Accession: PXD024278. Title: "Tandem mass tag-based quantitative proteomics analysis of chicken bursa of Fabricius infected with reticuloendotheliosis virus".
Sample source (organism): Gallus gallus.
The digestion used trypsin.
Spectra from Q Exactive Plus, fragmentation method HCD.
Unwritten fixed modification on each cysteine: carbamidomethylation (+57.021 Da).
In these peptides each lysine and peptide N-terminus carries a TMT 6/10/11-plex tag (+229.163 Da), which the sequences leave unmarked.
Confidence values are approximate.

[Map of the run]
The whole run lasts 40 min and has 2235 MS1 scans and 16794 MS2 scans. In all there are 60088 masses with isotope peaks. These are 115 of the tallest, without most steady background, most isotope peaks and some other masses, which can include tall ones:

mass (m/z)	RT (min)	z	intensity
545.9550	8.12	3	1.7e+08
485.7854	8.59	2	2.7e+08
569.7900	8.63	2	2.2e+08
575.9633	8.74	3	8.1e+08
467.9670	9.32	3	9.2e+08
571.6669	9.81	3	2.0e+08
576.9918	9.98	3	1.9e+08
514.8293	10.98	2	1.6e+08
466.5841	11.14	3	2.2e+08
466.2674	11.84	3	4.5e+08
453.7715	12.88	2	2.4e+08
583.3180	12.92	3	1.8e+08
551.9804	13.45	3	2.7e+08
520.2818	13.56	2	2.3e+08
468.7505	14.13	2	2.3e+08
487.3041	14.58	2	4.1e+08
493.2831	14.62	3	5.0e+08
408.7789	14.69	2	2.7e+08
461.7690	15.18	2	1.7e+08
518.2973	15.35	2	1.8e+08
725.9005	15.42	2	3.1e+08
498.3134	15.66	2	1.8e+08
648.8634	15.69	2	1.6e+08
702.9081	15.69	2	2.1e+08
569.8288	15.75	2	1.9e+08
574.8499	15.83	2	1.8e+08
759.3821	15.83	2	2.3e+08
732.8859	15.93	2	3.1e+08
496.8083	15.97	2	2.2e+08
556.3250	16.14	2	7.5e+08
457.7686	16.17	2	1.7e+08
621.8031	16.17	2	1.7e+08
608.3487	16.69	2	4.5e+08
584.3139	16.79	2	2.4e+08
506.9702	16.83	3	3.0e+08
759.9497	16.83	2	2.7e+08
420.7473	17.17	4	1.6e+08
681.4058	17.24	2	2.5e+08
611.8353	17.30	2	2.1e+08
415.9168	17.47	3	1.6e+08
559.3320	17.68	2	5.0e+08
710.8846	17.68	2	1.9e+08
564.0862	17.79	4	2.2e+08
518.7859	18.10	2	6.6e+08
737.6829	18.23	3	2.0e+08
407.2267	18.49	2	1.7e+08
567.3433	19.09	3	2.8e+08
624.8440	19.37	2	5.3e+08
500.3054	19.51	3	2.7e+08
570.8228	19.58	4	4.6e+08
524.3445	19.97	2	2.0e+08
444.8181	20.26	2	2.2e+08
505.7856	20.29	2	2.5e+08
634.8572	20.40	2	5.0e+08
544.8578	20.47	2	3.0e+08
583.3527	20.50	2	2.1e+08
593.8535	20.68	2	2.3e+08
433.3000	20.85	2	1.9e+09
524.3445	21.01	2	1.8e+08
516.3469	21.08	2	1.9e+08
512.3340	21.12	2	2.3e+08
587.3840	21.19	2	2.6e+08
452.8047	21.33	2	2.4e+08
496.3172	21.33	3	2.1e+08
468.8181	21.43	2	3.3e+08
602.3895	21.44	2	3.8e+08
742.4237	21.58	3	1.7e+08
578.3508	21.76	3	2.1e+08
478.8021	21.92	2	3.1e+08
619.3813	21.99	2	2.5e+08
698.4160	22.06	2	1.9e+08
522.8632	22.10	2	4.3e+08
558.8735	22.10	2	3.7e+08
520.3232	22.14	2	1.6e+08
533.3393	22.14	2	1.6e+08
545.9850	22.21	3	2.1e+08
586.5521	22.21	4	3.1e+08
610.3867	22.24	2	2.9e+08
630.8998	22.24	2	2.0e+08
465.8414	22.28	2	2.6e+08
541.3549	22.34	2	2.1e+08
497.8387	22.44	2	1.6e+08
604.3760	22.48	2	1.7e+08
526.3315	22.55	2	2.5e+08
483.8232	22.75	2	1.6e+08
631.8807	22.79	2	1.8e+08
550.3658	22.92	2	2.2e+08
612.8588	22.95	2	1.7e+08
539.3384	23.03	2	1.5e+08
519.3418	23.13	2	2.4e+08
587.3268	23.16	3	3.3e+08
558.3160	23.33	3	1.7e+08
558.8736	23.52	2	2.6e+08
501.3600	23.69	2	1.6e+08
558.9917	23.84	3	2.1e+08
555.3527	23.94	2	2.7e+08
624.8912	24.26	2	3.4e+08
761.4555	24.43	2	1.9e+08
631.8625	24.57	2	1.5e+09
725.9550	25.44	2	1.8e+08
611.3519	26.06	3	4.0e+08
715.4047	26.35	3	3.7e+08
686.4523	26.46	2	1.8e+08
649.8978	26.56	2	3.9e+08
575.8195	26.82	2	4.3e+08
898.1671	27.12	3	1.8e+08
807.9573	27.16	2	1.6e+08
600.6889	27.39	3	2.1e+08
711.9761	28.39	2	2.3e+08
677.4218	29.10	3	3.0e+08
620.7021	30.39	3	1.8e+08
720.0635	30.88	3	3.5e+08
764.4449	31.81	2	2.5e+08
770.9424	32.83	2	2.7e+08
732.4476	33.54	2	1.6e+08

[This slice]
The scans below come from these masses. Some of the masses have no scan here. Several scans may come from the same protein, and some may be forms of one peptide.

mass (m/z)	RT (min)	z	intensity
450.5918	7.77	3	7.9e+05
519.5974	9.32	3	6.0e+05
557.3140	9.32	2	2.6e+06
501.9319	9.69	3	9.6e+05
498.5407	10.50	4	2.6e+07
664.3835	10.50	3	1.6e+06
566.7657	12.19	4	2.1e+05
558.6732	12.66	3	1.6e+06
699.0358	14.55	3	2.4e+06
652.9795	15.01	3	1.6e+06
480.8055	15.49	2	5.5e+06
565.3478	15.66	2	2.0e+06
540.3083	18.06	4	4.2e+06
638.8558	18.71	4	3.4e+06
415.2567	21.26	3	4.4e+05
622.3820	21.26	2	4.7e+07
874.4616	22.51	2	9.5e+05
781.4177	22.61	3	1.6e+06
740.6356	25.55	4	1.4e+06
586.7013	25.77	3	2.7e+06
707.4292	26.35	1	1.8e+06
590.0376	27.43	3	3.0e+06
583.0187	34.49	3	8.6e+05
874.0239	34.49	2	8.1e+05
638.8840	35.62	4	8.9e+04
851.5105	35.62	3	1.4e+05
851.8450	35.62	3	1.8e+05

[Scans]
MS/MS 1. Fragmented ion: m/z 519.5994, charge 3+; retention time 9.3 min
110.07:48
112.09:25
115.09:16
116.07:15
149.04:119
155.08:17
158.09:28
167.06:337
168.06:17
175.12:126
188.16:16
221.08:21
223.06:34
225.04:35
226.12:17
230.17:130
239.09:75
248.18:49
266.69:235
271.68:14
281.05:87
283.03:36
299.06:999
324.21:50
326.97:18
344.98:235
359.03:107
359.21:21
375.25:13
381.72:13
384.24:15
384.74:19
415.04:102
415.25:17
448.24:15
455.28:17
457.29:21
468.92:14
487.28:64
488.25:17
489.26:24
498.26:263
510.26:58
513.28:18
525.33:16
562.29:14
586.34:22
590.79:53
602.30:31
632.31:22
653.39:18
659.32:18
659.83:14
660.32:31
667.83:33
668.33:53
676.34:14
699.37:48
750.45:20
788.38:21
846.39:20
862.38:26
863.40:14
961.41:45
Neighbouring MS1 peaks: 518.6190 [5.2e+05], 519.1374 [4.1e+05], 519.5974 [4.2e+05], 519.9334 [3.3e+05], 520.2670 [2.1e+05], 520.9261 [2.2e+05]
Peak labels:
* 112.09 = R-NH3 immonium
* 158.09 = y(1)-NH3
* 175.12 = y(1)
* 230.17 = tag ion
* 266.69 = y(2)^2
* 324.21 = y(3)^2
* 381.72 = y(4)^2
* 488.25 = y(6)-NH3^2
* 498.26 = precursor-CH4SO^3
* 562.29 = y(7)^2
* 590.79 = y(8)^2
* 846.39 = b(6)-CH4SO
* 961.41 = b(7)-CH4SO
Best hit: M[+15.9949]GMTEDDKR (likely, 80%); alternatively MGM[+15.9949]TEDDKR (long shot, 10%)
The doubt is over which residue is modified.
Source protein: Vav guanine nucleotide exchange factor 2 (VAV2, A0A8V1AAH7)

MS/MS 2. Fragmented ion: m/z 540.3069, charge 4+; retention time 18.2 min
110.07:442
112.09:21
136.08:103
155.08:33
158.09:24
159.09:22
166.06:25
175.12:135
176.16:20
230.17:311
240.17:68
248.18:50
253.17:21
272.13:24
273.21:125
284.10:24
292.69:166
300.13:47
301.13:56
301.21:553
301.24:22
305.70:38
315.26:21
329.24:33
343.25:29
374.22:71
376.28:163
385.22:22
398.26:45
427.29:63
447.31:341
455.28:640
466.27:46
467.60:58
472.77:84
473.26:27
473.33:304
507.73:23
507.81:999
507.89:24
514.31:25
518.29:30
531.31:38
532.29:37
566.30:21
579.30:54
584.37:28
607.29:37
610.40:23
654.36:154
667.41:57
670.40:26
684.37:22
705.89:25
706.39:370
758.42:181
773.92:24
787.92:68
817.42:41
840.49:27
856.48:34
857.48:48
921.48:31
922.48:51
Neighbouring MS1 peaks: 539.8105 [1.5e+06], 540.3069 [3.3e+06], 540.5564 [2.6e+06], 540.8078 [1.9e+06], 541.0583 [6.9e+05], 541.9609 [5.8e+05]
Peak labels:
* 110.07 = H immonium
* 112.09 = R-NH3 immonium
* 136.08 = Y immonium
* 230.17 = tag ion
* 292.69 = y(3)^2
* 301.24 = a(1)
* 329.24 = b(1)
* 374.22 = y(4)^2
* 376.28 = y(1)
* 385.22 = DLR internal
* 447.31 = y(2)
* 467.60 = y(10)^3
* 514.31 = b(7)^2
* 566.30 = y(8)^2
* 584.37 = y(3)
* 706.39 = b(11)^2
* 758.42 = b(5)
* 787.92 = b(12)^2
Best hit: VTVNDLRPATDYHAK (near certain, 99%)
Source protein: Fibronectin type-III domain-containing protein 3a (FNDC3A, Q5ZJP5)

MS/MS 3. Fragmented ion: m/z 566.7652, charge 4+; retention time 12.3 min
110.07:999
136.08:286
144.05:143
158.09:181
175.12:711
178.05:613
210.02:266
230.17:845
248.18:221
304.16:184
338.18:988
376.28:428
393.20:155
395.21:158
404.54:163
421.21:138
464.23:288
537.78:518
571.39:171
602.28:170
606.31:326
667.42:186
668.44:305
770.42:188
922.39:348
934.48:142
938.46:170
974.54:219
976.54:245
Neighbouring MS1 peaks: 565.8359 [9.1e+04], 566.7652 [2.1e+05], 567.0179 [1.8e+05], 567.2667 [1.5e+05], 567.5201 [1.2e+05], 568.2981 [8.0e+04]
Peak labels: none made
Best hit: unidentified

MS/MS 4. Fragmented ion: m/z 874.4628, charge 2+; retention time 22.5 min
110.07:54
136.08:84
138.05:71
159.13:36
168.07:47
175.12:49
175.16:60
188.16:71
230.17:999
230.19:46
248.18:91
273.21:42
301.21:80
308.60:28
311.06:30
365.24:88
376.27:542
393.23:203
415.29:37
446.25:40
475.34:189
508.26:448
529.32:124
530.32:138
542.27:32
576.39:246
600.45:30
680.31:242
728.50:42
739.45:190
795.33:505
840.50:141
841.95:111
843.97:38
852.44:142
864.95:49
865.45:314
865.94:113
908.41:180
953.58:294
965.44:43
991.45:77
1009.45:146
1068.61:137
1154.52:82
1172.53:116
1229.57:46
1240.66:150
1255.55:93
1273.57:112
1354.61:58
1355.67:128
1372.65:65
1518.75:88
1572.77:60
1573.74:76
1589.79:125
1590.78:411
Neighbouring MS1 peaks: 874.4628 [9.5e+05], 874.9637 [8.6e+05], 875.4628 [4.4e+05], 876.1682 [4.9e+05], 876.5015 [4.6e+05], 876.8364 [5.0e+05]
Peak labels:
* 136.08 = Y immonium
* 230.17 = tag ion
* 365.24 = a(1)
* 376.27 = y(1)
* 393.23 = b(1)
* 475.34 = y(2)
* 508.26 = b(2)
* 576.39 = y(3)
* 680.31 = b(4)
* 739.45 = y(4)
* 795.33 = b(5)
* 840.50 = y(5)
* 865.45 = precursor-H2O^2
* 865.94 = precursor-NH3^2
* 908.41 = b(6)
* 953.58 = y(6)
* 991.45 = b(7)-H2O
* 1009.45 = b(7)
* 1068.61 = y(7)
* 1154.52 = b(8)-H2O
* 1172.53 = b(8)
* 1240.66 = y(9)
* 1255.55 = b(9)-H2O
* 1273.57 = b(9)
* 1355.67 = y(10)
* 1372.65 = b(10)
Best hit: YDGDDLTYTVK (near certain, 99%)
Source protein: Fibronectin type-III domain-containing protein 3a (FNDC3A, Q5ZJP5)

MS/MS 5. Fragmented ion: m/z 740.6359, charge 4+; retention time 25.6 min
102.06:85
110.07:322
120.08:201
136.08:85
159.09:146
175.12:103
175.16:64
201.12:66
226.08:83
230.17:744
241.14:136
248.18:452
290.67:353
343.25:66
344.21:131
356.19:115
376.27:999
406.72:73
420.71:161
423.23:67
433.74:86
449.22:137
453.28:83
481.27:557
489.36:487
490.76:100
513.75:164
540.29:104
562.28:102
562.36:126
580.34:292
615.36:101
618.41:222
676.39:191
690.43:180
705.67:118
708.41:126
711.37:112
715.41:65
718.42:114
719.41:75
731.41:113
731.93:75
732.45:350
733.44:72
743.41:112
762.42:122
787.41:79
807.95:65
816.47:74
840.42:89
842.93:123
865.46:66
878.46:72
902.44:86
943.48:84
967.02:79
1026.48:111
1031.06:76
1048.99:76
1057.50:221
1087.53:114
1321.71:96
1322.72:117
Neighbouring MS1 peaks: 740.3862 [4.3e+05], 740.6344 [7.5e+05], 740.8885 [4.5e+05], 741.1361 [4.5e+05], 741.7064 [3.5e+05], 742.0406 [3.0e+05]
Peak labels:
* 102.06 = E immonium
* 110.07 = H immonium
* 159.09 = W immonium
* 230.17 = tag ion
* 241.14 = b(2)^2
* 290.67 = b(3)^2
* 344.21 = b(1)
* 356.19 = b(4)^2
* 376.27 = y(1)
* 420.71 = b(5)^2
* 449.22 = b(6)^2
* 453.28 = a(2)
* 481.27 = b(2)
* 489.36 = y(2)
* 513.75 = b(7)^2
* 562.28 = b(10)^3
* 580.34 = b(3)
* 618.41 = y(3)
* 711.37 = b(4)
* 715.41 = y(4)-NH3
* 732.45 = y(4)
* 807.95 = y(10)-NH3^2
* 816.47 = y(10)^2
* 840.42 = b(5)
* 842.93 = b(10)^2
* 865.46 = y(11)-NH3^2
* 878.46 = b(11)^2
* 967.02 = y(12)^2
* 1026.48 = b(7)
* 1048.99 = b(14)-NH3^2
* 1057.50 = b(14)^2
Best hit: NHVMEGEWDKAENDLNELK with an M+1 precursor (near certain, 99%)
Source protein: WD repeat-containing protein 26 (WDR26, A0A8V0YWH5)

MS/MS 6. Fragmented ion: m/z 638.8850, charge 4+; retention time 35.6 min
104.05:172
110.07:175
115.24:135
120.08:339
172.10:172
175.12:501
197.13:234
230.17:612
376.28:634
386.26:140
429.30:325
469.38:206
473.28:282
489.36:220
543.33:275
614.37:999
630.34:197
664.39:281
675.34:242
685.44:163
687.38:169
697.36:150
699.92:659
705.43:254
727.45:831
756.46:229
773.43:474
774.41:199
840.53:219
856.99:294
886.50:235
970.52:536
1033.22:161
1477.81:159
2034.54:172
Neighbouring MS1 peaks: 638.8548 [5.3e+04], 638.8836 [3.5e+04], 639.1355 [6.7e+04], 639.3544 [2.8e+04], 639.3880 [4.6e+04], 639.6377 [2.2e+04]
Peak labels:
* 175.12 = y(1)
* 197.13 = PV internal
* 230.17 = tag ion
* 429.30 = AK internal
* 473.28 = y(4)
* 543.33 = b(3)
* 614.37 = b(4)
* 664.39 = y(10)^2
* 675.34 = y(6)
* 699.92 = y(11)^2
* 727.45 = b(5)
* 756.46 = y(12)^2
* 774.41 = y(7)
* 840.53 = b(6)
* 856.99 = y(14)^2
* 970.52 = y(9)
Best hit: ALEALLSNIAKPVVSDVQAR (near certain, 99%)
Source protein: Fibronectin type-III domain-containing protein 3a (FNDC3A, Q5ZJP5)

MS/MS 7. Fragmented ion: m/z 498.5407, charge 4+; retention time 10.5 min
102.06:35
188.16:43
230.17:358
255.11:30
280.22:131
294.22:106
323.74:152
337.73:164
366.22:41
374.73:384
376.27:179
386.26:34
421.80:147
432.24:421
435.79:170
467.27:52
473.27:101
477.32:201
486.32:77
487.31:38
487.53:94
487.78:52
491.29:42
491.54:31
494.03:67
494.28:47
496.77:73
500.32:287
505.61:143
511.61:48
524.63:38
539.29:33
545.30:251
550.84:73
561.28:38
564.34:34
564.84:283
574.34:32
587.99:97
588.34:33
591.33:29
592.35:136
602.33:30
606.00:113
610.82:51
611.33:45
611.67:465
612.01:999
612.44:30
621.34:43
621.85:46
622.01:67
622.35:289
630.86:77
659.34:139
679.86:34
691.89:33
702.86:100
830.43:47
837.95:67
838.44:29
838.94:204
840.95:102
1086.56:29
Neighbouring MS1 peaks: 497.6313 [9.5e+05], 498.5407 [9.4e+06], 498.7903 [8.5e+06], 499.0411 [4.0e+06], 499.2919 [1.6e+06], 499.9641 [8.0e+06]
Peak labels:
* 102.06 = E immonium
* 230.17 = tag ion
* 294.22 = b(1)^2
* 337.73 = b(2)^2
* 366.22 = y(4)-NH3^2
* 374.73 = y(4)^2
* 376.27 = y(1)
* 386.26 = b(3)^2
* 432.24 = y(5)^2
* 435.79 = b(4)^2
* 467.27 = b(8)^3
* 477.32 = y(2)
* 494.03 = precursor-H2O^4
* 494.28 = precursor-NH3^4
* 496.77 = y(6)^2
* 500.32 = b(5)^2
* 505.61 = b(9)^3
* 539.29 = b(10)^3
* 561.28 = y(7)^2
* 564.84 = b(6)^2
* 574.34 = y(3)-H2O
* 592.35 = y(3)
* 610.82 = y(8)^2
* 622.35 = b(7)^2
* 659.34 = y(9)^2
* 691.89 = b(8)-NH3^2
* 702.86 = y(10)^2
Best hit: KSPVEEDRDTK (near certain, 99%)
Source protein: Scaffold attachment factor B (SAFB, H9L022)

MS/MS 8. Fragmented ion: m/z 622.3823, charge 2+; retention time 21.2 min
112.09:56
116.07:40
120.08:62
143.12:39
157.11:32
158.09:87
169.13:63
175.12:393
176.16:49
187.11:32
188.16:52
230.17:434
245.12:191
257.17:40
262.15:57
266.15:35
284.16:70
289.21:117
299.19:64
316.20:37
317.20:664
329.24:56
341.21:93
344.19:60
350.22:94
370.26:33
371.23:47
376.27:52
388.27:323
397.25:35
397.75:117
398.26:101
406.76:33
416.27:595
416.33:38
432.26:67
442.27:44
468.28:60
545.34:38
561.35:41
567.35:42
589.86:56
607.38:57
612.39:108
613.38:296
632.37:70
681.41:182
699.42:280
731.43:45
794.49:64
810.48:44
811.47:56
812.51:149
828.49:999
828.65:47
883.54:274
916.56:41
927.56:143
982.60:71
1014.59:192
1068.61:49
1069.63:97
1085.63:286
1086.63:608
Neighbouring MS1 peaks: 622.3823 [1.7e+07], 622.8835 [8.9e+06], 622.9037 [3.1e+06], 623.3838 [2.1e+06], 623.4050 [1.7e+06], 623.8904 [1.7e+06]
Peak labels:
* 112.09 = R-NH3 immonium
* 157.11 = y(1)-H2O
* 158.09 = y(1)-NH3
* 175.12 = y(1)
* 187.11 = VS internal
* 230.17 = tag ion
* 245.12 = y(2)-NH3
* 262.15 = y(2)
* 266.15 = PVS-H2O internal
* 284.16 = PVS internal
* 289.21 = a(1)
* 317.20 = b(1)
* 344.19 = y(3)-NH3
* 371.23 = VSIA internal
* 388.27 = a(2)
* 398.26 = b(2)-H2O
* 416.27 = b(2)
* 432.26 = y(4)
* 468.28 = PVSIA internal
* 545.34 = y(5)
* 567.35 = PVSIAV internal
* 612.39 = b(4)
* 613.38 = precursor-H2O^2
* 632.37 = y(6)
* 681.41 = b(5)-H2O
* 699.42 = b(5)
* 731.43 = y(7)
* 794.49 = b(6)-H2O
* 810.48 = y(8)-H2O
* 811.47 = y(8)-NH3
* 812.51 = b(6)
* 828.49 = y(8)
* 883.54 = b(7)
* 927.56 = y(9)
* 982.60 = b(8)
Best hit: SVPVSIAVSR (near certain, 99%)
Source protein: Signal peptidase complex subunit 3 (SPCS3, P28687)

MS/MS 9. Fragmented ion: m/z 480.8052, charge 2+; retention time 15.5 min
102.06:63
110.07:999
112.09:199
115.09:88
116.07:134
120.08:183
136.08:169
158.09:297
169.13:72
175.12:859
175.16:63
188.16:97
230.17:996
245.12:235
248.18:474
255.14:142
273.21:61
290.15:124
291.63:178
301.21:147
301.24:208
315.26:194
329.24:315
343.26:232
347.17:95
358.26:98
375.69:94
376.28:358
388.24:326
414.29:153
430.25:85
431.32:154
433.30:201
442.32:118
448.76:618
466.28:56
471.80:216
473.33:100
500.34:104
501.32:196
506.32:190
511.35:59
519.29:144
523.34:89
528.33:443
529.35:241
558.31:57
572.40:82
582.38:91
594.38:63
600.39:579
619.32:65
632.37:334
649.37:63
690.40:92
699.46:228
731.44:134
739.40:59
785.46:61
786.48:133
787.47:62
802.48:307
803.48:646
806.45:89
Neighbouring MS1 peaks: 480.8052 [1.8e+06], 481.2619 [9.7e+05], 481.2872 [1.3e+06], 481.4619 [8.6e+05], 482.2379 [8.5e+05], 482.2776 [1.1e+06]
Peak labels:
* 112.09 = R-NH3 immonium
* 158.09 = y(1)-NH3
* 175.12 = y(1)
* 230.17 = tag ion
* 245.12 = y(2)-NH3
* 301.24 = a(1)
* 329.24 = b(1)
* 442.32 = b(2)
* 471.80 = precursor-H2O^2
* 511.35 = b(3)-H2O
* 519.29 = y(5)
* 529.35 = b(3)
* 572.40 = a(4)
* 582.38 = b(4)-H2O
* 600.39 = b(4)
* 632.37 = y(6)
* 699.46 = b(5)
Best hit: VISAVSR (near certain, 99%)
Source protein: Vav guanine nucleotide exchange factor 2 (VAV2, A0A8V1AAH7)

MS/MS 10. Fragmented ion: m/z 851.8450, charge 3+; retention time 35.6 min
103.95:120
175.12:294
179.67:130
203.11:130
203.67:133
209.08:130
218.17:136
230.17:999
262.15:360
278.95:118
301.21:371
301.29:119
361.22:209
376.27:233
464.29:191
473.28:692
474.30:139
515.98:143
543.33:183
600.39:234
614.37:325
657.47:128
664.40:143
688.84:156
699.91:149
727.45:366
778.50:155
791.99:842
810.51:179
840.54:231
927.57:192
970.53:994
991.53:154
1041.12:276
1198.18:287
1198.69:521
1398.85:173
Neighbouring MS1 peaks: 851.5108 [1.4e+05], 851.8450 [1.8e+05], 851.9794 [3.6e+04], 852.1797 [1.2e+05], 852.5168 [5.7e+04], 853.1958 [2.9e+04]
Peak labels:
* 175.12 = y(1)
* 230.17 = tag ion
* 301.21 = b(1)
* 473.28 = y(4)
* 543.33 = b(3)
* 614.37 = b(4)
* 664.40 = y(10)^2
* 699.91 = y(11)^2
* 727.45 = b(5)
* 791.99 = b(11)^2
* 840.54 = b(6)
* 927.57 = b(7)
* 970.53 = y(9)
Best hit: ALEALLSNIAKPVVSDVQAR with an M+1 precursor (near certain, 99%)
Source protein: Fibronectin type-III domain-containing protein 3a (FNDC3A, Q5ZJP5)

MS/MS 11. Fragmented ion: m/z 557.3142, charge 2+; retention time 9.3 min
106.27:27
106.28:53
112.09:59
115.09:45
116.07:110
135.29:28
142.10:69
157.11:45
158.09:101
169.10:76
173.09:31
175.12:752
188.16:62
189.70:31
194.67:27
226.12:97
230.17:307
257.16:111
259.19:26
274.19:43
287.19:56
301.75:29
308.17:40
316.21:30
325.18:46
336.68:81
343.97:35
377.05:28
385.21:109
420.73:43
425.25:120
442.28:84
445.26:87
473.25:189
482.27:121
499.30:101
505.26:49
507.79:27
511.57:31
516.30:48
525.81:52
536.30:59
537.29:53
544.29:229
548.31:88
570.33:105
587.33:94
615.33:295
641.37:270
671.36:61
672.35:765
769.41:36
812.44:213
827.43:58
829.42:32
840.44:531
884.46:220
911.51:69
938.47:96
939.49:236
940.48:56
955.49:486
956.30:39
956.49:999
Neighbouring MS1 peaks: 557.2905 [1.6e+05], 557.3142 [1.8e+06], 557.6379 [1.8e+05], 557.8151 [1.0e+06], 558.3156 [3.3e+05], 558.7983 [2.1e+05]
Peak labels:
* 112.09 = R-NH3 immonium
* 157.11 = y(1)-H2O
* 158.09 = y(1)-NH3
* 169.10 = PA internal
* 175.12 = y(1)
* 226.12 = AGP internal
* 230.17 = tag ion
* 257.16 = y(2)-NH3
* 259.19 = a(1)
* 274.19 = y(2)
* 287.19 = b(1)
* 316.21 = a(2)
* 325.18 = GPAV internal
* 425.25 = y(4)-NH3
* 442.28 = y(4)
* 445.26 = a(3)
* 473.25 = b(3)
* 482.27 = y(5)-NH3
* 499.30 = y(5)
* 516.30 = a(4)
* 544.29 = b(4)
* 548.31 = precursor-H2O^2
* 570.33 = y(6)
* 587.33 = a(5)
* 615.33 = b(5)
* 641.37 = y(7)
* 672.35 = b(6)
* 769.41 = b(7)
* 812.44 = a(8)
* 827.43 = y(9)
* 840.44 = b(8)
Best hit: GGEAAGPAVR (near certain, 99%)
Source protein: non-specific serine/threonine protein kinase (KSR1, A0A8V1AP60)

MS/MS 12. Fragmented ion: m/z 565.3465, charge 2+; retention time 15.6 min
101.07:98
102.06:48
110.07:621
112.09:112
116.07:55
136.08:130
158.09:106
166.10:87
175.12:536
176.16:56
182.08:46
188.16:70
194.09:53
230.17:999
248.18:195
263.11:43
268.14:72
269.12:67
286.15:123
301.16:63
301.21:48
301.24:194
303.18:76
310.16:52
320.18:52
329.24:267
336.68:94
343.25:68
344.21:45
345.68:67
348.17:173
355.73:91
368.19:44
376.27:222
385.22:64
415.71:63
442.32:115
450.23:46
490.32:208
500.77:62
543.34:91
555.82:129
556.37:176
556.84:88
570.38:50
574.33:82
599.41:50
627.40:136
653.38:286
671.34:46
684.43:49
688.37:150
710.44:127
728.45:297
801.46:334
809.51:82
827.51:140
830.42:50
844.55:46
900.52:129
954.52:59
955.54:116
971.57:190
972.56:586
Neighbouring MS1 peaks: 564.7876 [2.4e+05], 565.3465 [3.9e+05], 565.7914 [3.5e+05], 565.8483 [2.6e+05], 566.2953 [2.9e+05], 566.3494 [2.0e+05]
Peak labels:
* 101.07 = Q immonium
* 112.09 = R-NH3 immonium
* 158.09 = y(1)-NH3
* 175.12 = y(1)
* 230.17 = tag ion
* 286.15 = y(2)-NH3
* 301.24 = a(1)
* 303.18 = y(2)
* 329.24 = b(1)
* 385.22 = y(3)-NH3
* 442.32 = b(2)
* 556.37 = b(3)
* 556.84 = precursor-NH3^2
* 574.33 = y(5)
* 599.41 = a(4)
* 627.40 = b(4)
* 671.34 = y(6)-NH3
* 688.37 = y(6)
* 710.44 = b(5)-H2O
* 728.45 = b(5)
* 801.46 = y(7)
* 809.51 = b(6)-H2O
* 827.51 = b(6)
Best hit: VLNATVQR (near certain, 99%)
Source protein: HECT domain E3 ubiquitin protein ligase 4 (HECTD4, A0A8V0ZZS1)

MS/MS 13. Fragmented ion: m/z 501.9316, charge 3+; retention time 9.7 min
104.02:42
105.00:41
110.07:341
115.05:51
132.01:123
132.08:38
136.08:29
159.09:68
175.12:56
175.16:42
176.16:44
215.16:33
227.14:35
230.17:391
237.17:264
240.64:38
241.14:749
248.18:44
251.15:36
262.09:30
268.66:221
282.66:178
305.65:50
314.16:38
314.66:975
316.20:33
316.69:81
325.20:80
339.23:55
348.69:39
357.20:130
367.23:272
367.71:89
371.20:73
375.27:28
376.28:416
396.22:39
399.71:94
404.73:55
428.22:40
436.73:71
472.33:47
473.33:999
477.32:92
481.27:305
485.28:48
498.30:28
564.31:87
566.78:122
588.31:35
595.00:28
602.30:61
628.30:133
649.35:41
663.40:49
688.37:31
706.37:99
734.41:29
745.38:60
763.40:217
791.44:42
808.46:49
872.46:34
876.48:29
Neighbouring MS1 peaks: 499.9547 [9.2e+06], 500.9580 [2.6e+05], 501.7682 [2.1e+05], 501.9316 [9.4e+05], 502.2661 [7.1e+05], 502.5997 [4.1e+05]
Peak labels:
* 110.07 = H immonium
* 115.05 = GG internal
* 230.17 = tag ion
* 241.14 = b(2)^2
* 262.09 = NM[+15.9949] internal
* 305.65 = b(3)-H2O^2
* 314.66 = b(3)^2
* 339.23 = a(1)
* 367.23 = b(1)
* 371.20 = b(4)^2
* 376.28 = y(1)
* 399.71 = b(5)^2
* 428.22 = b(6)^2
* 481.27 = b(2)
* 564.31 = b(3)-CH4SO
* 628.30 = b(3)
* 649.35 = y(3)
* 688.37 = y(4)-H2O
* 706.37 = y(4)
* 734.41 = b(5)-CH4SO
* 763.40 = y(5)
* 791.44 = b(6)-CH4SO
* 876.48 = y(6)
Best hit: HNM[+15.9949]LGGCP[+15.9949]K (long shot, 30%); alternatively another sequence or form (likely, 70%)
Source protein: Glutathione S-transferase class-mu 26 kDa isozyme (P08515, Schistosoma japonicum), if the peptide is right

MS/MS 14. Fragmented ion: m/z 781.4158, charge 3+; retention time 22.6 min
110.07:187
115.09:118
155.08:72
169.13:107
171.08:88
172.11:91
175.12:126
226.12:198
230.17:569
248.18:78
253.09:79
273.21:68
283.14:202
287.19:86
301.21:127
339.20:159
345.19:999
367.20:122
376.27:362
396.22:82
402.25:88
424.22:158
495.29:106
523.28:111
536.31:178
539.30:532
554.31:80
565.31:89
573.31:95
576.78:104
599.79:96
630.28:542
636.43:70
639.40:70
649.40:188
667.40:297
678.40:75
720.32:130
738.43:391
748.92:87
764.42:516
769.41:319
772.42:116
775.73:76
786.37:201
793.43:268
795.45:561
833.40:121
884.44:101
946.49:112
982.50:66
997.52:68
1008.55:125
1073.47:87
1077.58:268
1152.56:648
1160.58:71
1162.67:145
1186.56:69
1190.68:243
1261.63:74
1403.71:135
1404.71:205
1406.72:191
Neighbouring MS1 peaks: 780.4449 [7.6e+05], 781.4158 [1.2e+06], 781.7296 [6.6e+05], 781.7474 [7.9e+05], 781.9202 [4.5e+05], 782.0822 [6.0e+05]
Peak labels:
* 155.08 = GP internal
* 171.08 = P[+15.9949]G internal
* 175.12 = y(1)
* 226.12 = PQ internal
* 230.17 = tag ion
* 283.14 = GPQ internal
* 287.19 = b(1)
* 339.20 = LAGP internal
* 345.19 = y(3)
* 367.20 = P[+15.9949]GPV internal
* 396.22 = PQGL internal
* 424.22 = P[+15.9949]GPVG internal
* 523.28 = P[+15.9949]GPVGV internal
* 536.31 = b(4)-H2O
* 554.31 = b(4)
* 576.78 = y(12)^2
* 630.28 = y(6)
* 639.40 = a(5)
* 667.40 = b(5)
* 738.43 = b(6)
* 786.37 = y(8)
* 795.45 = b(7)
* 982.50 = y(10)
* 1077.58 = b(10)
* 1152.56 = y(12)
* 1162.67 = a(11)
* 1190.68 = b(11)
Best hit: GPP[+15.9949]GLAGPQGLP[+15.9949]GPVGVP[+15.9949]GDP[+15.9949]GR (likely, 70%); alternatively another sequence or form (long shot, 30%)
Source protein: Collagen type IV alpha 5 chain (COL4A5, A0A8V0YLG2), if the peptide is right

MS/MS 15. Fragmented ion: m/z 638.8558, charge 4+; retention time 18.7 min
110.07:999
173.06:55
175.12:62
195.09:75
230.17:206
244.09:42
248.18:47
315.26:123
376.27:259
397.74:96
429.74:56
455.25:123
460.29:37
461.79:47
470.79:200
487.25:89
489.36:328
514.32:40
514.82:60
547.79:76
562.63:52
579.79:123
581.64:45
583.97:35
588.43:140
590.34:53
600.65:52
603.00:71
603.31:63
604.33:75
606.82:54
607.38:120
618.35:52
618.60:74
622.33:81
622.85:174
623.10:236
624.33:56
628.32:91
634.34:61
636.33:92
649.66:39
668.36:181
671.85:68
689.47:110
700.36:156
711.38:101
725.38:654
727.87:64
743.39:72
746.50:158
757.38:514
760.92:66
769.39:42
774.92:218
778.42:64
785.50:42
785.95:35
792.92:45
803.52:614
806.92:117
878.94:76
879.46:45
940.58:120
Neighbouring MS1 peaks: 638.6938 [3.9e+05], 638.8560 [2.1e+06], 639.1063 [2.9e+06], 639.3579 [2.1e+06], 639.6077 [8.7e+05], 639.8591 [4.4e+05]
Peak labels:
* 110.07 = H immonium
* 195.09 = HG internal
* 230.17 = tag ion
* 315.26 = a(1)
* 376.27 = y(1)
* 429.74 = b(5)^2
* 461.79 = y(7)-H2O^2
* 470.79 = y(7)^2
* 487.25 = b(6)^2
* 489.36 = y(2)
* 579.79 = b(8)^2
* 583.97 = b(14)^3
* 588.43 = y(3)
* 622.85 = precursor-CH4SO^4
* 623.10 = precursor-CH4SO^4 13C
* 636.33 = b(9)^2
* 671.85 = b(10)^2
* 689.47 = y(4)
* 700.36 = b(11)^2
* 746.50 = y(5)
* 757.38 = b(12)^2
* 785.50 = y(6)-H2O
* 803.52 = y(6)
* 806.92 = b(13)^2
* 940.58 = y(7)
Best hit: IM[+15.9949]RPDDANIAGNVHGGTVLK (near certain, 99%)
Source protein: palmitoyl-CoA hydrolase (ACOT7, A0A8V0ZAB8)

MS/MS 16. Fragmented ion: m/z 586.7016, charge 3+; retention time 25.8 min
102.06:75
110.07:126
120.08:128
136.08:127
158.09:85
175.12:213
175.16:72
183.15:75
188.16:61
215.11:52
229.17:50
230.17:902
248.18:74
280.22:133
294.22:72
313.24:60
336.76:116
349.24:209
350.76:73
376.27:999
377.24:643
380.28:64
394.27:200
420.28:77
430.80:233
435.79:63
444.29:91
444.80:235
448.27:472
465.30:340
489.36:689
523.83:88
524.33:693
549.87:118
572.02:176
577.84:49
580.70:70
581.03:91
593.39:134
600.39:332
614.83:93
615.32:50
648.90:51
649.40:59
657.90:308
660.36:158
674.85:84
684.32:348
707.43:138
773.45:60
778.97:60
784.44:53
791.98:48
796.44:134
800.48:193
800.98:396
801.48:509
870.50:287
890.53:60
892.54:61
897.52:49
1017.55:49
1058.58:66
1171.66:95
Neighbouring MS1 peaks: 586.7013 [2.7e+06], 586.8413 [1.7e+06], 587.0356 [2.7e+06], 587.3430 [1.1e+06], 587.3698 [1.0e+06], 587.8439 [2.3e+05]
Peak labels:
* 102.06 = E immonium
* 158.09 = y(1)-NH3
* 175.12 = y(1)
* 215.11 = y(2)-NH3
* 230.17 = tag ion
* 294.22 = b(1)^2
* 350.76 = b(2)^2
* 394.27 = b(3)^2
* 435.79 = b(4)-H2O^2
* 444.29 = y(4)
* 444.80 = b(4)^2
* 549.87 = b(6)^2
* 580.70 = precursor-H2O^3
* 581.03 = precursor-H2O^3 13C
* 593.39 = b(7)^2
* 648.90 = b(8)-H2O^2
* 649.40 = b(8)-NH3^2
* 657.90 = b(8)^2
* 660.36 = y(6)
* 707.43 = b(9)^2
* 773.45 = y(7)
* 870.50 = y(8)
* 1058.58 = y(10)
* 1171.66 = y(11)
Best hit: KLSTPLSEVIGR (near certain, 99%)
Source protein: DNA topoisomerase II binding protein 1 (TOPBP1, A0A1D5P3M9)

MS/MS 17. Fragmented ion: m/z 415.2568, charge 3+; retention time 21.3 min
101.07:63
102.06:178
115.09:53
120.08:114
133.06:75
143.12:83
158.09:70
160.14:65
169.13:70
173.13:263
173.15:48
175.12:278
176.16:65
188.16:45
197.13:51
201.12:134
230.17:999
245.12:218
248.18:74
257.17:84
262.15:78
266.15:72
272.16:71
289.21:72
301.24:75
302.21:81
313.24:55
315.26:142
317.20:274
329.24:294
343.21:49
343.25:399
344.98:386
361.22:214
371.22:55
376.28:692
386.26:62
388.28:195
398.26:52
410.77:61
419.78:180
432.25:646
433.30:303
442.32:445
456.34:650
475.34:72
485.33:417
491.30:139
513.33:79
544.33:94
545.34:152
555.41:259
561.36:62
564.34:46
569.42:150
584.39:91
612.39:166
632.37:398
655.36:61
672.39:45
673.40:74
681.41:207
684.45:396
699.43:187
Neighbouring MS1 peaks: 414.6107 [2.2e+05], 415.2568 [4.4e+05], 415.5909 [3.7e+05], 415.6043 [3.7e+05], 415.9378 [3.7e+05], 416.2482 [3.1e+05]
Same neutral mass as scan 8, at another charge and at about the same time. Recurring here: scan 8's b(1), b(4), b(5), y(1), y(2), y(4), y(5) and y(6).
Peak labels:
* 158.09 = y(1)-NH3
* 175.12 = y(1)
* 230.17 = tag ion
* 245.12 = y(2)-NH3
* 262.15 = y(2)
* 272.16 = SIA internal
* 289.21 = a(1)
* 317.20 = b(1)
* 343.21 = y(3)-H2O
* 361.22 = y(3)
* 388.28 = a(2)
* 398.26 = b(2)-H2O
* 432.25 = y(4)
* 485.33 = a(3)
* 513.33 = b(3)
* 545.34 = y(5)
* 584.39 = a(4)
* 612.39 = b(4)
* 632.37 = y(6)
* 681.41 = b(5)-H2O
* 699.43 = b(5)
Best hit: SVPVSIAVSR (near certain, 99%)
Source protein: Signal peptidase complex subunit 3 (SPCS3, P28687)

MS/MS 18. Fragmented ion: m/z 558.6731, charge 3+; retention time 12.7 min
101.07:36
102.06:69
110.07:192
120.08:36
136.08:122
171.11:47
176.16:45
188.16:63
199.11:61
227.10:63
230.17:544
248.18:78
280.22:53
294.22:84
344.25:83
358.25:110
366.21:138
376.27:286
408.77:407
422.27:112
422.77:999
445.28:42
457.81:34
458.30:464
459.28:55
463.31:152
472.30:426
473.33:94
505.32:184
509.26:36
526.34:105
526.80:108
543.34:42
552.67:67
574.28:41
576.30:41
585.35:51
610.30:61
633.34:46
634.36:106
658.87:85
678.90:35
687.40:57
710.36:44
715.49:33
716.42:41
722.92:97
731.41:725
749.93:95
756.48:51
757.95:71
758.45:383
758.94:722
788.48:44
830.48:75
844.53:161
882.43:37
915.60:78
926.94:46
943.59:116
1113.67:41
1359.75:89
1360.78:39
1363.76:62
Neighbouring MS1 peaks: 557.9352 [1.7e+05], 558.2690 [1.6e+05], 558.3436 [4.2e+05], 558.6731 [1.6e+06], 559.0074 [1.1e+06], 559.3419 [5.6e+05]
Peak labels:
* 101.07 = Q immonium
* 102.06 = E immonium
* 230.17 = tag ion
* 294.22 = b(1)^2
* 358.25 = b(2)^2
* 366.21 = y(4)^2
* 376.27 = y(1)
* 422.77 = b(3)^2
* 472.30 = b(4)^2
* 505.32 = y(2)
* 552.67 = precursor-H2O^3
* 585.35 = b(6)^2
* 634.36 = y(3)
* 715.49 = b(2)
* 731.41 = y(4)
* 830.48 = y(5)
* 844.53 = b(3)
* 915.60 = a(4)
* 943.59 = b(4)
Best hit: KQEVPEEK (near certain, 99%)
Source protein: HECT domain E3 ubiquitin protein ligase 4 (HECTD4, A0A8V0ZZS1)

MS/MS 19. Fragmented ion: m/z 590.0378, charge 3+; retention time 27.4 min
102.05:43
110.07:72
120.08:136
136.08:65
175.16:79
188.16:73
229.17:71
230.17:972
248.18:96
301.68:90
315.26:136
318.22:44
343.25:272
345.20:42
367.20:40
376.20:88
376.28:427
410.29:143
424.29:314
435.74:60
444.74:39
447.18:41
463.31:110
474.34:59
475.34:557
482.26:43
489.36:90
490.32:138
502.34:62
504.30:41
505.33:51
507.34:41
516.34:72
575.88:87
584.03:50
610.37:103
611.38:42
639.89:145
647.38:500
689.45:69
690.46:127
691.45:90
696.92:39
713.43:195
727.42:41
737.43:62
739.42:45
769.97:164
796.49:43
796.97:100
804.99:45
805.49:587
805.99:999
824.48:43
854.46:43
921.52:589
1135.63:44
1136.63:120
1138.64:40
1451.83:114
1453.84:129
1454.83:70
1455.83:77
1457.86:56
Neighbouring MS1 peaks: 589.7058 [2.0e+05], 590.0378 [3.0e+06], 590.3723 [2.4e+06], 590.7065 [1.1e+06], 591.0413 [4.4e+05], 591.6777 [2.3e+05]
Peak labels:
* 120.08 = F immonium
* 230.17 = tag ion
* 315.26 = a(1)
* 343.25 = b(1)
* 376.28 = y(1)
* 424.29 = b(3)^2
* 447.18 = PSFD internal
* 475.34 = y(2)
* 490.32 = b(2)
* 516.34 = b(5)^2
* 584.03 = precursor-H2O^3
* 639.89 = y(7)^2
* 647.38 = b(7)^2
* 696.92 = b(8)^2
* 713.43 = y(8)^2
* 737.43 = y(4)
* 824.48 = y(5)
* 921.52 = y(6)
Best hit: LFKPSFDVK (near certain, 99%)
Source protein: DNA topoisomerase II binding protein 1 (TOPBP1, A0A1D5P3M9)

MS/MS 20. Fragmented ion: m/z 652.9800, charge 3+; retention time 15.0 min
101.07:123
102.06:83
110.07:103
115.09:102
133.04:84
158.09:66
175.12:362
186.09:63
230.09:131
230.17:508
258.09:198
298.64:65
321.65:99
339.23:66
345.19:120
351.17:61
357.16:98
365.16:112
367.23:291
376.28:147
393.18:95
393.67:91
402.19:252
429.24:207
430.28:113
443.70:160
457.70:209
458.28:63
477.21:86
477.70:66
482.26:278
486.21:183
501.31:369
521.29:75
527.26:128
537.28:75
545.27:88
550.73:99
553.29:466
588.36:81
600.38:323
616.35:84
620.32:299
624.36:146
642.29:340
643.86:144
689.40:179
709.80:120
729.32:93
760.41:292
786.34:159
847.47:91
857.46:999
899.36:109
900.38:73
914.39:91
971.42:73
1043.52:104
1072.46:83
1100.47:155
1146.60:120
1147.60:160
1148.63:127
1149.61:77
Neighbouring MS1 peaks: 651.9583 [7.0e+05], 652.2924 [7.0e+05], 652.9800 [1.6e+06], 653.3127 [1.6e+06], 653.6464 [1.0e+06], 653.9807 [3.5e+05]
Peak labels:
* 101.07 = Q immonium
* 102.06 = E immonium
* 110.07 = H immonium
* 133.04 = C(cam) immonium
* 158.09 = y(1)-NH3
* 175.12 = y(1)
* 186.09 = GQ internal
* 230.09 = PC-CO internal
* 230.17 = tag ion
* 258.09 = PC internal
* 321.65 = b(3)^2
* 339.23 = a(1)
* 357.16 = PCV internal
* 365.16 = b(4)^2
* 367.23 = b(1)
* 393.67 = b(5)^2
* 429.24 = y(8)^2
* 430.28 = y(4)
* 457.70 = b(6)^2
* 477.21 = b(7)-H2O^2
* 477.70 = b(7)-NH3^2
* 486.21 = b(7)^2
* 501.31 = y(5)
* 527.26 = b(2)
* 550.73 = b(8)^2
* 600.38 = y(6)
* 642.29 = b(3)
* 729.32 = b(4)
* 760.41 = y(7)
* 786.34 = b(5)
* 857.46 = y(8)
* 914.39 = b(6)
* 971.42 = b(7)
* 1043.52 = y(10)
* 1072.46 = a(8)
* 1100.47 = b(8)
Best hit: HCN[+0.9840]SGQGEPCVAALAR (near certain, 99%)
Source protein: palmitoyl-CoA hydrolase (ACOT7, A0A8V0ZAB8)

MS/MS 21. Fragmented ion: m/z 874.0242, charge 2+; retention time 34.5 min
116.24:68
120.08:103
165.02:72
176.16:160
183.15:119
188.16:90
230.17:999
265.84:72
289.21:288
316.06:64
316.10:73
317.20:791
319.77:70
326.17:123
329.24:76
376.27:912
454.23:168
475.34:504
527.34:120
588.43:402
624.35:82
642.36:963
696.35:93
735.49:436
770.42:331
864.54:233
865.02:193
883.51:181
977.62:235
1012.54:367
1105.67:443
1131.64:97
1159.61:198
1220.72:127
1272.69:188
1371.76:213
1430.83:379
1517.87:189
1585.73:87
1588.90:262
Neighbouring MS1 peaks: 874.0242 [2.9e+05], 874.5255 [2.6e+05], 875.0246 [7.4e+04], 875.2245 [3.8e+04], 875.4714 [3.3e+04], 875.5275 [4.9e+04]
Peak labels:
* 120.08 = F immonium
* 230.17 = tag ion
* 289.21 = a(1)
* 317.20 = b(1)
* 326.17 = PLD internal
* 376.27 = y(1)
* 454.23 = PLDQ internal
* 475.34 = y(2)
* 527.34 = b(3)
* 588.43 = y(3)
* 624.35 = b(4)-H2O
* 642.36 = b(4)
* 696.35 = PLDQLE internal
* 735.49 = y(4)
* 770.42 = b(5)
* 864.54 = y(5)
* 865.02 = precursor-H2O^2
* 883.51 = b(6)
* 977.62 = y(6)
* 1012.54 = b(7)
* 1105.67 = y(7)
* 1159.61 = b(8)
* 1220.72 = y(8)
* 1272.69 = b(9)
* 1371.76 = b(10)
* 1430.83 = y(10)
Best hit: SPLDQLEFIVK (near certain, 99%)
Source protein: Origin recognition complex subunit 2 (RCJMB04_17f11, Q5ZJL2)

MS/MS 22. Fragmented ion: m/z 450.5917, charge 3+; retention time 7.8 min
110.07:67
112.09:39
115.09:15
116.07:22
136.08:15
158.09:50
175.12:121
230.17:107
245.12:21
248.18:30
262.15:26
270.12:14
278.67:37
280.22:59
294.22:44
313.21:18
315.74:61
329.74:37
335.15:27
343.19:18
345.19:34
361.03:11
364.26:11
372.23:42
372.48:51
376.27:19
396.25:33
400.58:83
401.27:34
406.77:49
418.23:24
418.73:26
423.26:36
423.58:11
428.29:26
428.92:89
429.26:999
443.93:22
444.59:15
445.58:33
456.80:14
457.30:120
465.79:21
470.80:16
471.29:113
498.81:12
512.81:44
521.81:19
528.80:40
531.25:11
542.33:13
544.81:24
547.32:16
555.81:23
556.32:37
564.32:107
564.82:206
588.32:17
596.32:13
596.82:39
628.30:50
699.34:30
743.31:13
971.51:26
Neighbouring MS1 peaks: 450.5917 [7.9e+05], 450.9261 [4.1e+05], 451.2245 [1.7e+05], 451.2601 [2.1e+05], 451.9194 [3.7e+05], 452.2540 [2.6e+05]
Peak labels:
* 112.09 = R-NH3 immonium
* 158.09 = y(1)-NH3
* 175.12 = y(1)
* 230.17 = tag ion
* 245.12 = y(2)-NH3
* 262.15 = y(2)
* 294.22 = b(1)^2
* 329.74 = b(2)^2
* 345.19 = y(3)-CH4SO
* 406.77 = b(4)^2
* 429.26 = precursor-CH4SO^3
* 444.59 = precursor-H2O^3
* 471.29 = b(5)^2
* 531.25 = y(5)-CH4SO
* 544.81 = b(6)^2
* 628.30 = y(6)-CH4SO
Best hit: KAPGEM[+15.9949]SR (very likely, 90%)
Source protein: DNA topoisomerase II binding protein 1 (TOPBP1, A0A1D5P3M9)

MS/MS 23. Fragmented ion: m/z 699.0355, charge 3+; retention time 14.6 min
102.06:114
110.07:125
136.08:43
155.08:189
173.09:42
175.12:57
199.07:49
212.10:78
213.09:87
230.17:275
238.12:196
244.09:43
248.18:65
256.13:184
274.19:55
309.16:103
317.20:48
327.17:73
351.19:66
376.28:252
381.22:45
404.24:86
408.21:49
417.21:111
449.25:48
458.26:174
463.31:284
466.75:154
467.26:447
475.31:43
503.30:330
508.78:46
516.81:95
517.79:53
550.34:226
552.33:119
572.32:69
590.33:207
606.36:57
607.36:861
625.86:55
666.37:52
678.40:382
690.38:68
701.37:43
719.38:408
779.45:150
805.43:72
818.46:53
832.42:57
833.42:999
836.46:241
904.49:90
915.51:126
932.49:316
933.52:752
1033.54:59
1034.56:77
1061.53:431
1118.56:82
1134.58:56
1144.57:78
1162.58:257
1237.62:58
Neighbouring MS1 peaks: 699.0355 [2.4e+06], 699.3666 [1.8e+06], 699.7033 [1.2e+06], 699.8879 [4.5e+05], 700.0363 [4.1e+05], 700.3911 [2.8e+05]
Peak labels:
* 102.06 = E immonium
* 155.08 = PG internal
* 173.09 = TA internal
* 230.17 = tag ion
* 238.12 = TPG-H2O internal
* 244.09 = EN internal
* 256.13 = TPG internal
* 317.20 = b(1)
* 327.17 = PGTA internal
* 376.28 = y(1)
* 381.22 = y(6)-H2O^2
* 404.24 = b(2)
* 458.26 = y(8)-H2O^2
* 463.31 = y(2)
* 467.26 = y(8)^2
* 475.31 = a(3)
* 503.30 = b(3)
* 508.78 = y(9)-H2O^2
* 517.79 = y(9)^2
* 550.34 = y(3)
* 572.32 = b(4)-H2O
* 590.33 = b(4)
* 607.36 = y(4)
* 678.40 = y(5)
* 701.37 = b(5)-H2O
* 719.38 = b(5)
* 779.45 = y(6)
* 805.43 = a(6)
* 818.46 = y(7)-H2O
* 833.42 = b(6)
* 836.46 = y(7)
* 904.49 = a(7)
* 915.51 = y(8)-H2O
* 932.49 = b(7)
* 933.52 = y(8)
* 1033.54 = a(8)
* 1034.56 = y(9)
* 1061.53 = b(8)
* 1134.58 = a(9)
* 1144.57 = b(9)-H2O
* 1162.58 = b(9)
Best hit: SSVSENVETPGTAGSSK (near certain, 99%)
Source protein: Bromodomain and WD repeat-containing protein 1 (BRWD1, A0A8V0YI94)

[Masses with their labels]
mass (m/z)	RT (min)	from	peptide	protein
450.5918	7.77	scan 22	KAPGEM[+15.9949]SR	TOPBP1
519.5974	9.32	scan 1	M[+15.9949]GMTEDDKR (site uncertain)	VAV2
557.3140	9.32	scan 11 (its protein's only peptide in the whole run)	GGEAAGPAVR	KSR1 (rests on one peptide)
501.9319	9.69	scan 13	HNM[+15.9949]LGGCP[+15.9949]K (only a guess)	Glutathione S-transferase class-mu 26 kDa isozyme (P08515), if the peptide is right
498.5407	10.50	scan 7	KSPVEEDRDTK	SAFB
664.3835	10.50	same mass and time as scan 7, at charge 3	KSPVEEDRDTK	SAFB
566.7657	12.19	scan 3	unknown	-
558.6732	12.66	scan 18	KQEVPEEK	HECTD4
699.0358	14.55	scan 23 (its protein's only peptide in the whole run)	SSVSENVETPGTAGSSK	BRWD1 (rests on one peptide)
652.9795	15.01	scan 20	HCN[+0.9840]SGQGEPCVAALAR	ACOT7
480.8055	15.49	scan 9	VISAVSR	VAV2
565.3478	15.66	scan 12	VLNATVQR	HECTD4
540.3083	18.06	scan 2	VTVNDLRPATDYHAK	FNDC3A
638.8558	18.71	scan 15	IM[+15.9949]RPDDANIAGNVHGGTVLK	ACOT7
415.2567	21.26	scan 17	SVPVSIAVSR	SPCS3
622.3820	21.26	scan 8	SVPVSIAVSR	SPCS3
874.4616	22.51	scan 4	YDGDDLTYTVK	FNDC3A
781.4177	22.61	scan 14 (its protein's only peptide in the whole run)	GPP[+15.9949]GLAGPQGLP[+15.9949]GPVGVP[+15.9949]GDP[+15.9949]GR (uncertain)	COL4A5, if the peptide is right (rests on one peptide)
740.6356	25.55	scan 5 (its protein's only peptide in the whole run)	NHVMEGEWDKAENDLNELK with an M+1 precursor	WDR26 (rests on one peptide)
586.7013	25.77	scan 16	KLSTPLSEVIGR	TOPBP1
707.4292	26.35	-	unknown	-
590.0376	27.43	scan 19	LFKPSFDVK	TOPBP1
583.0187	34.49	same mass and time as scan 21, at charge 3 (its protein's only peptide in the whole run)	SPLDQLEFIVK	Origin recognition complex subunit 2 (Q5ZJL2) (rests on one peptide)
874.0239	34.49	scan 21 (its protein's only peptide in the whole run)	SPLDQLEFIVK	Origin recognition complex subunit 2 (Q5ZJL2) (rests on one peptide)
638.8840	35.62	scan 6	ALEALLSNIAKPVVSDVQAR	FNDC3A
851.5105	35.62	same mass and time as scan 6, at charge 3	ALEALLSNIAKPVVSDVQAR	FNDC3A
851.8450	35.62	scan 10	ALEALLSNIAKPVVSDVQAR with an M+1 precursor	FNDC3A

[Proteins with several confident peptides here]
- Scans 1 and 9: 2 peptides of Vav guanine nucleotide exchange factor 2 (VAV2, A0A8V1AAH7). These scans cover residues 209-215 and 287-295 of its 940 residues.
- Scans 2, 4, 6 and 10: 3 peptides of Fibronectin type-III domain-containing protein 3a (FNDC3A, Q5ZJP5). These scans cover residues 262-281, 333-347 and 519-529 of its 1198 residues.
- Scans 12 and 18: 2 peptides of HECT domain E3 ubiquitin protein ligase 4 (HECTD4, A0A8V0ZZS1). These scans cover residues 3719-3726 and 3890-3897 of its 4316 residues.
- Scans 15 and 20: 2 peptides of palmitoyl-CoA hydrolase (ACOT7, A0A8V0ZAB8). These scans cover residues 31-50 and 63-78 of its 359 residues.
- Scans 16, 19 and 22: 3 peptides of DNA topoisomerase II binding protein 1 (TOPBP1, A0A1D5P3M9). These scans cover residues 823-831, 849-860 and 1505-1512 of its 1519 residues.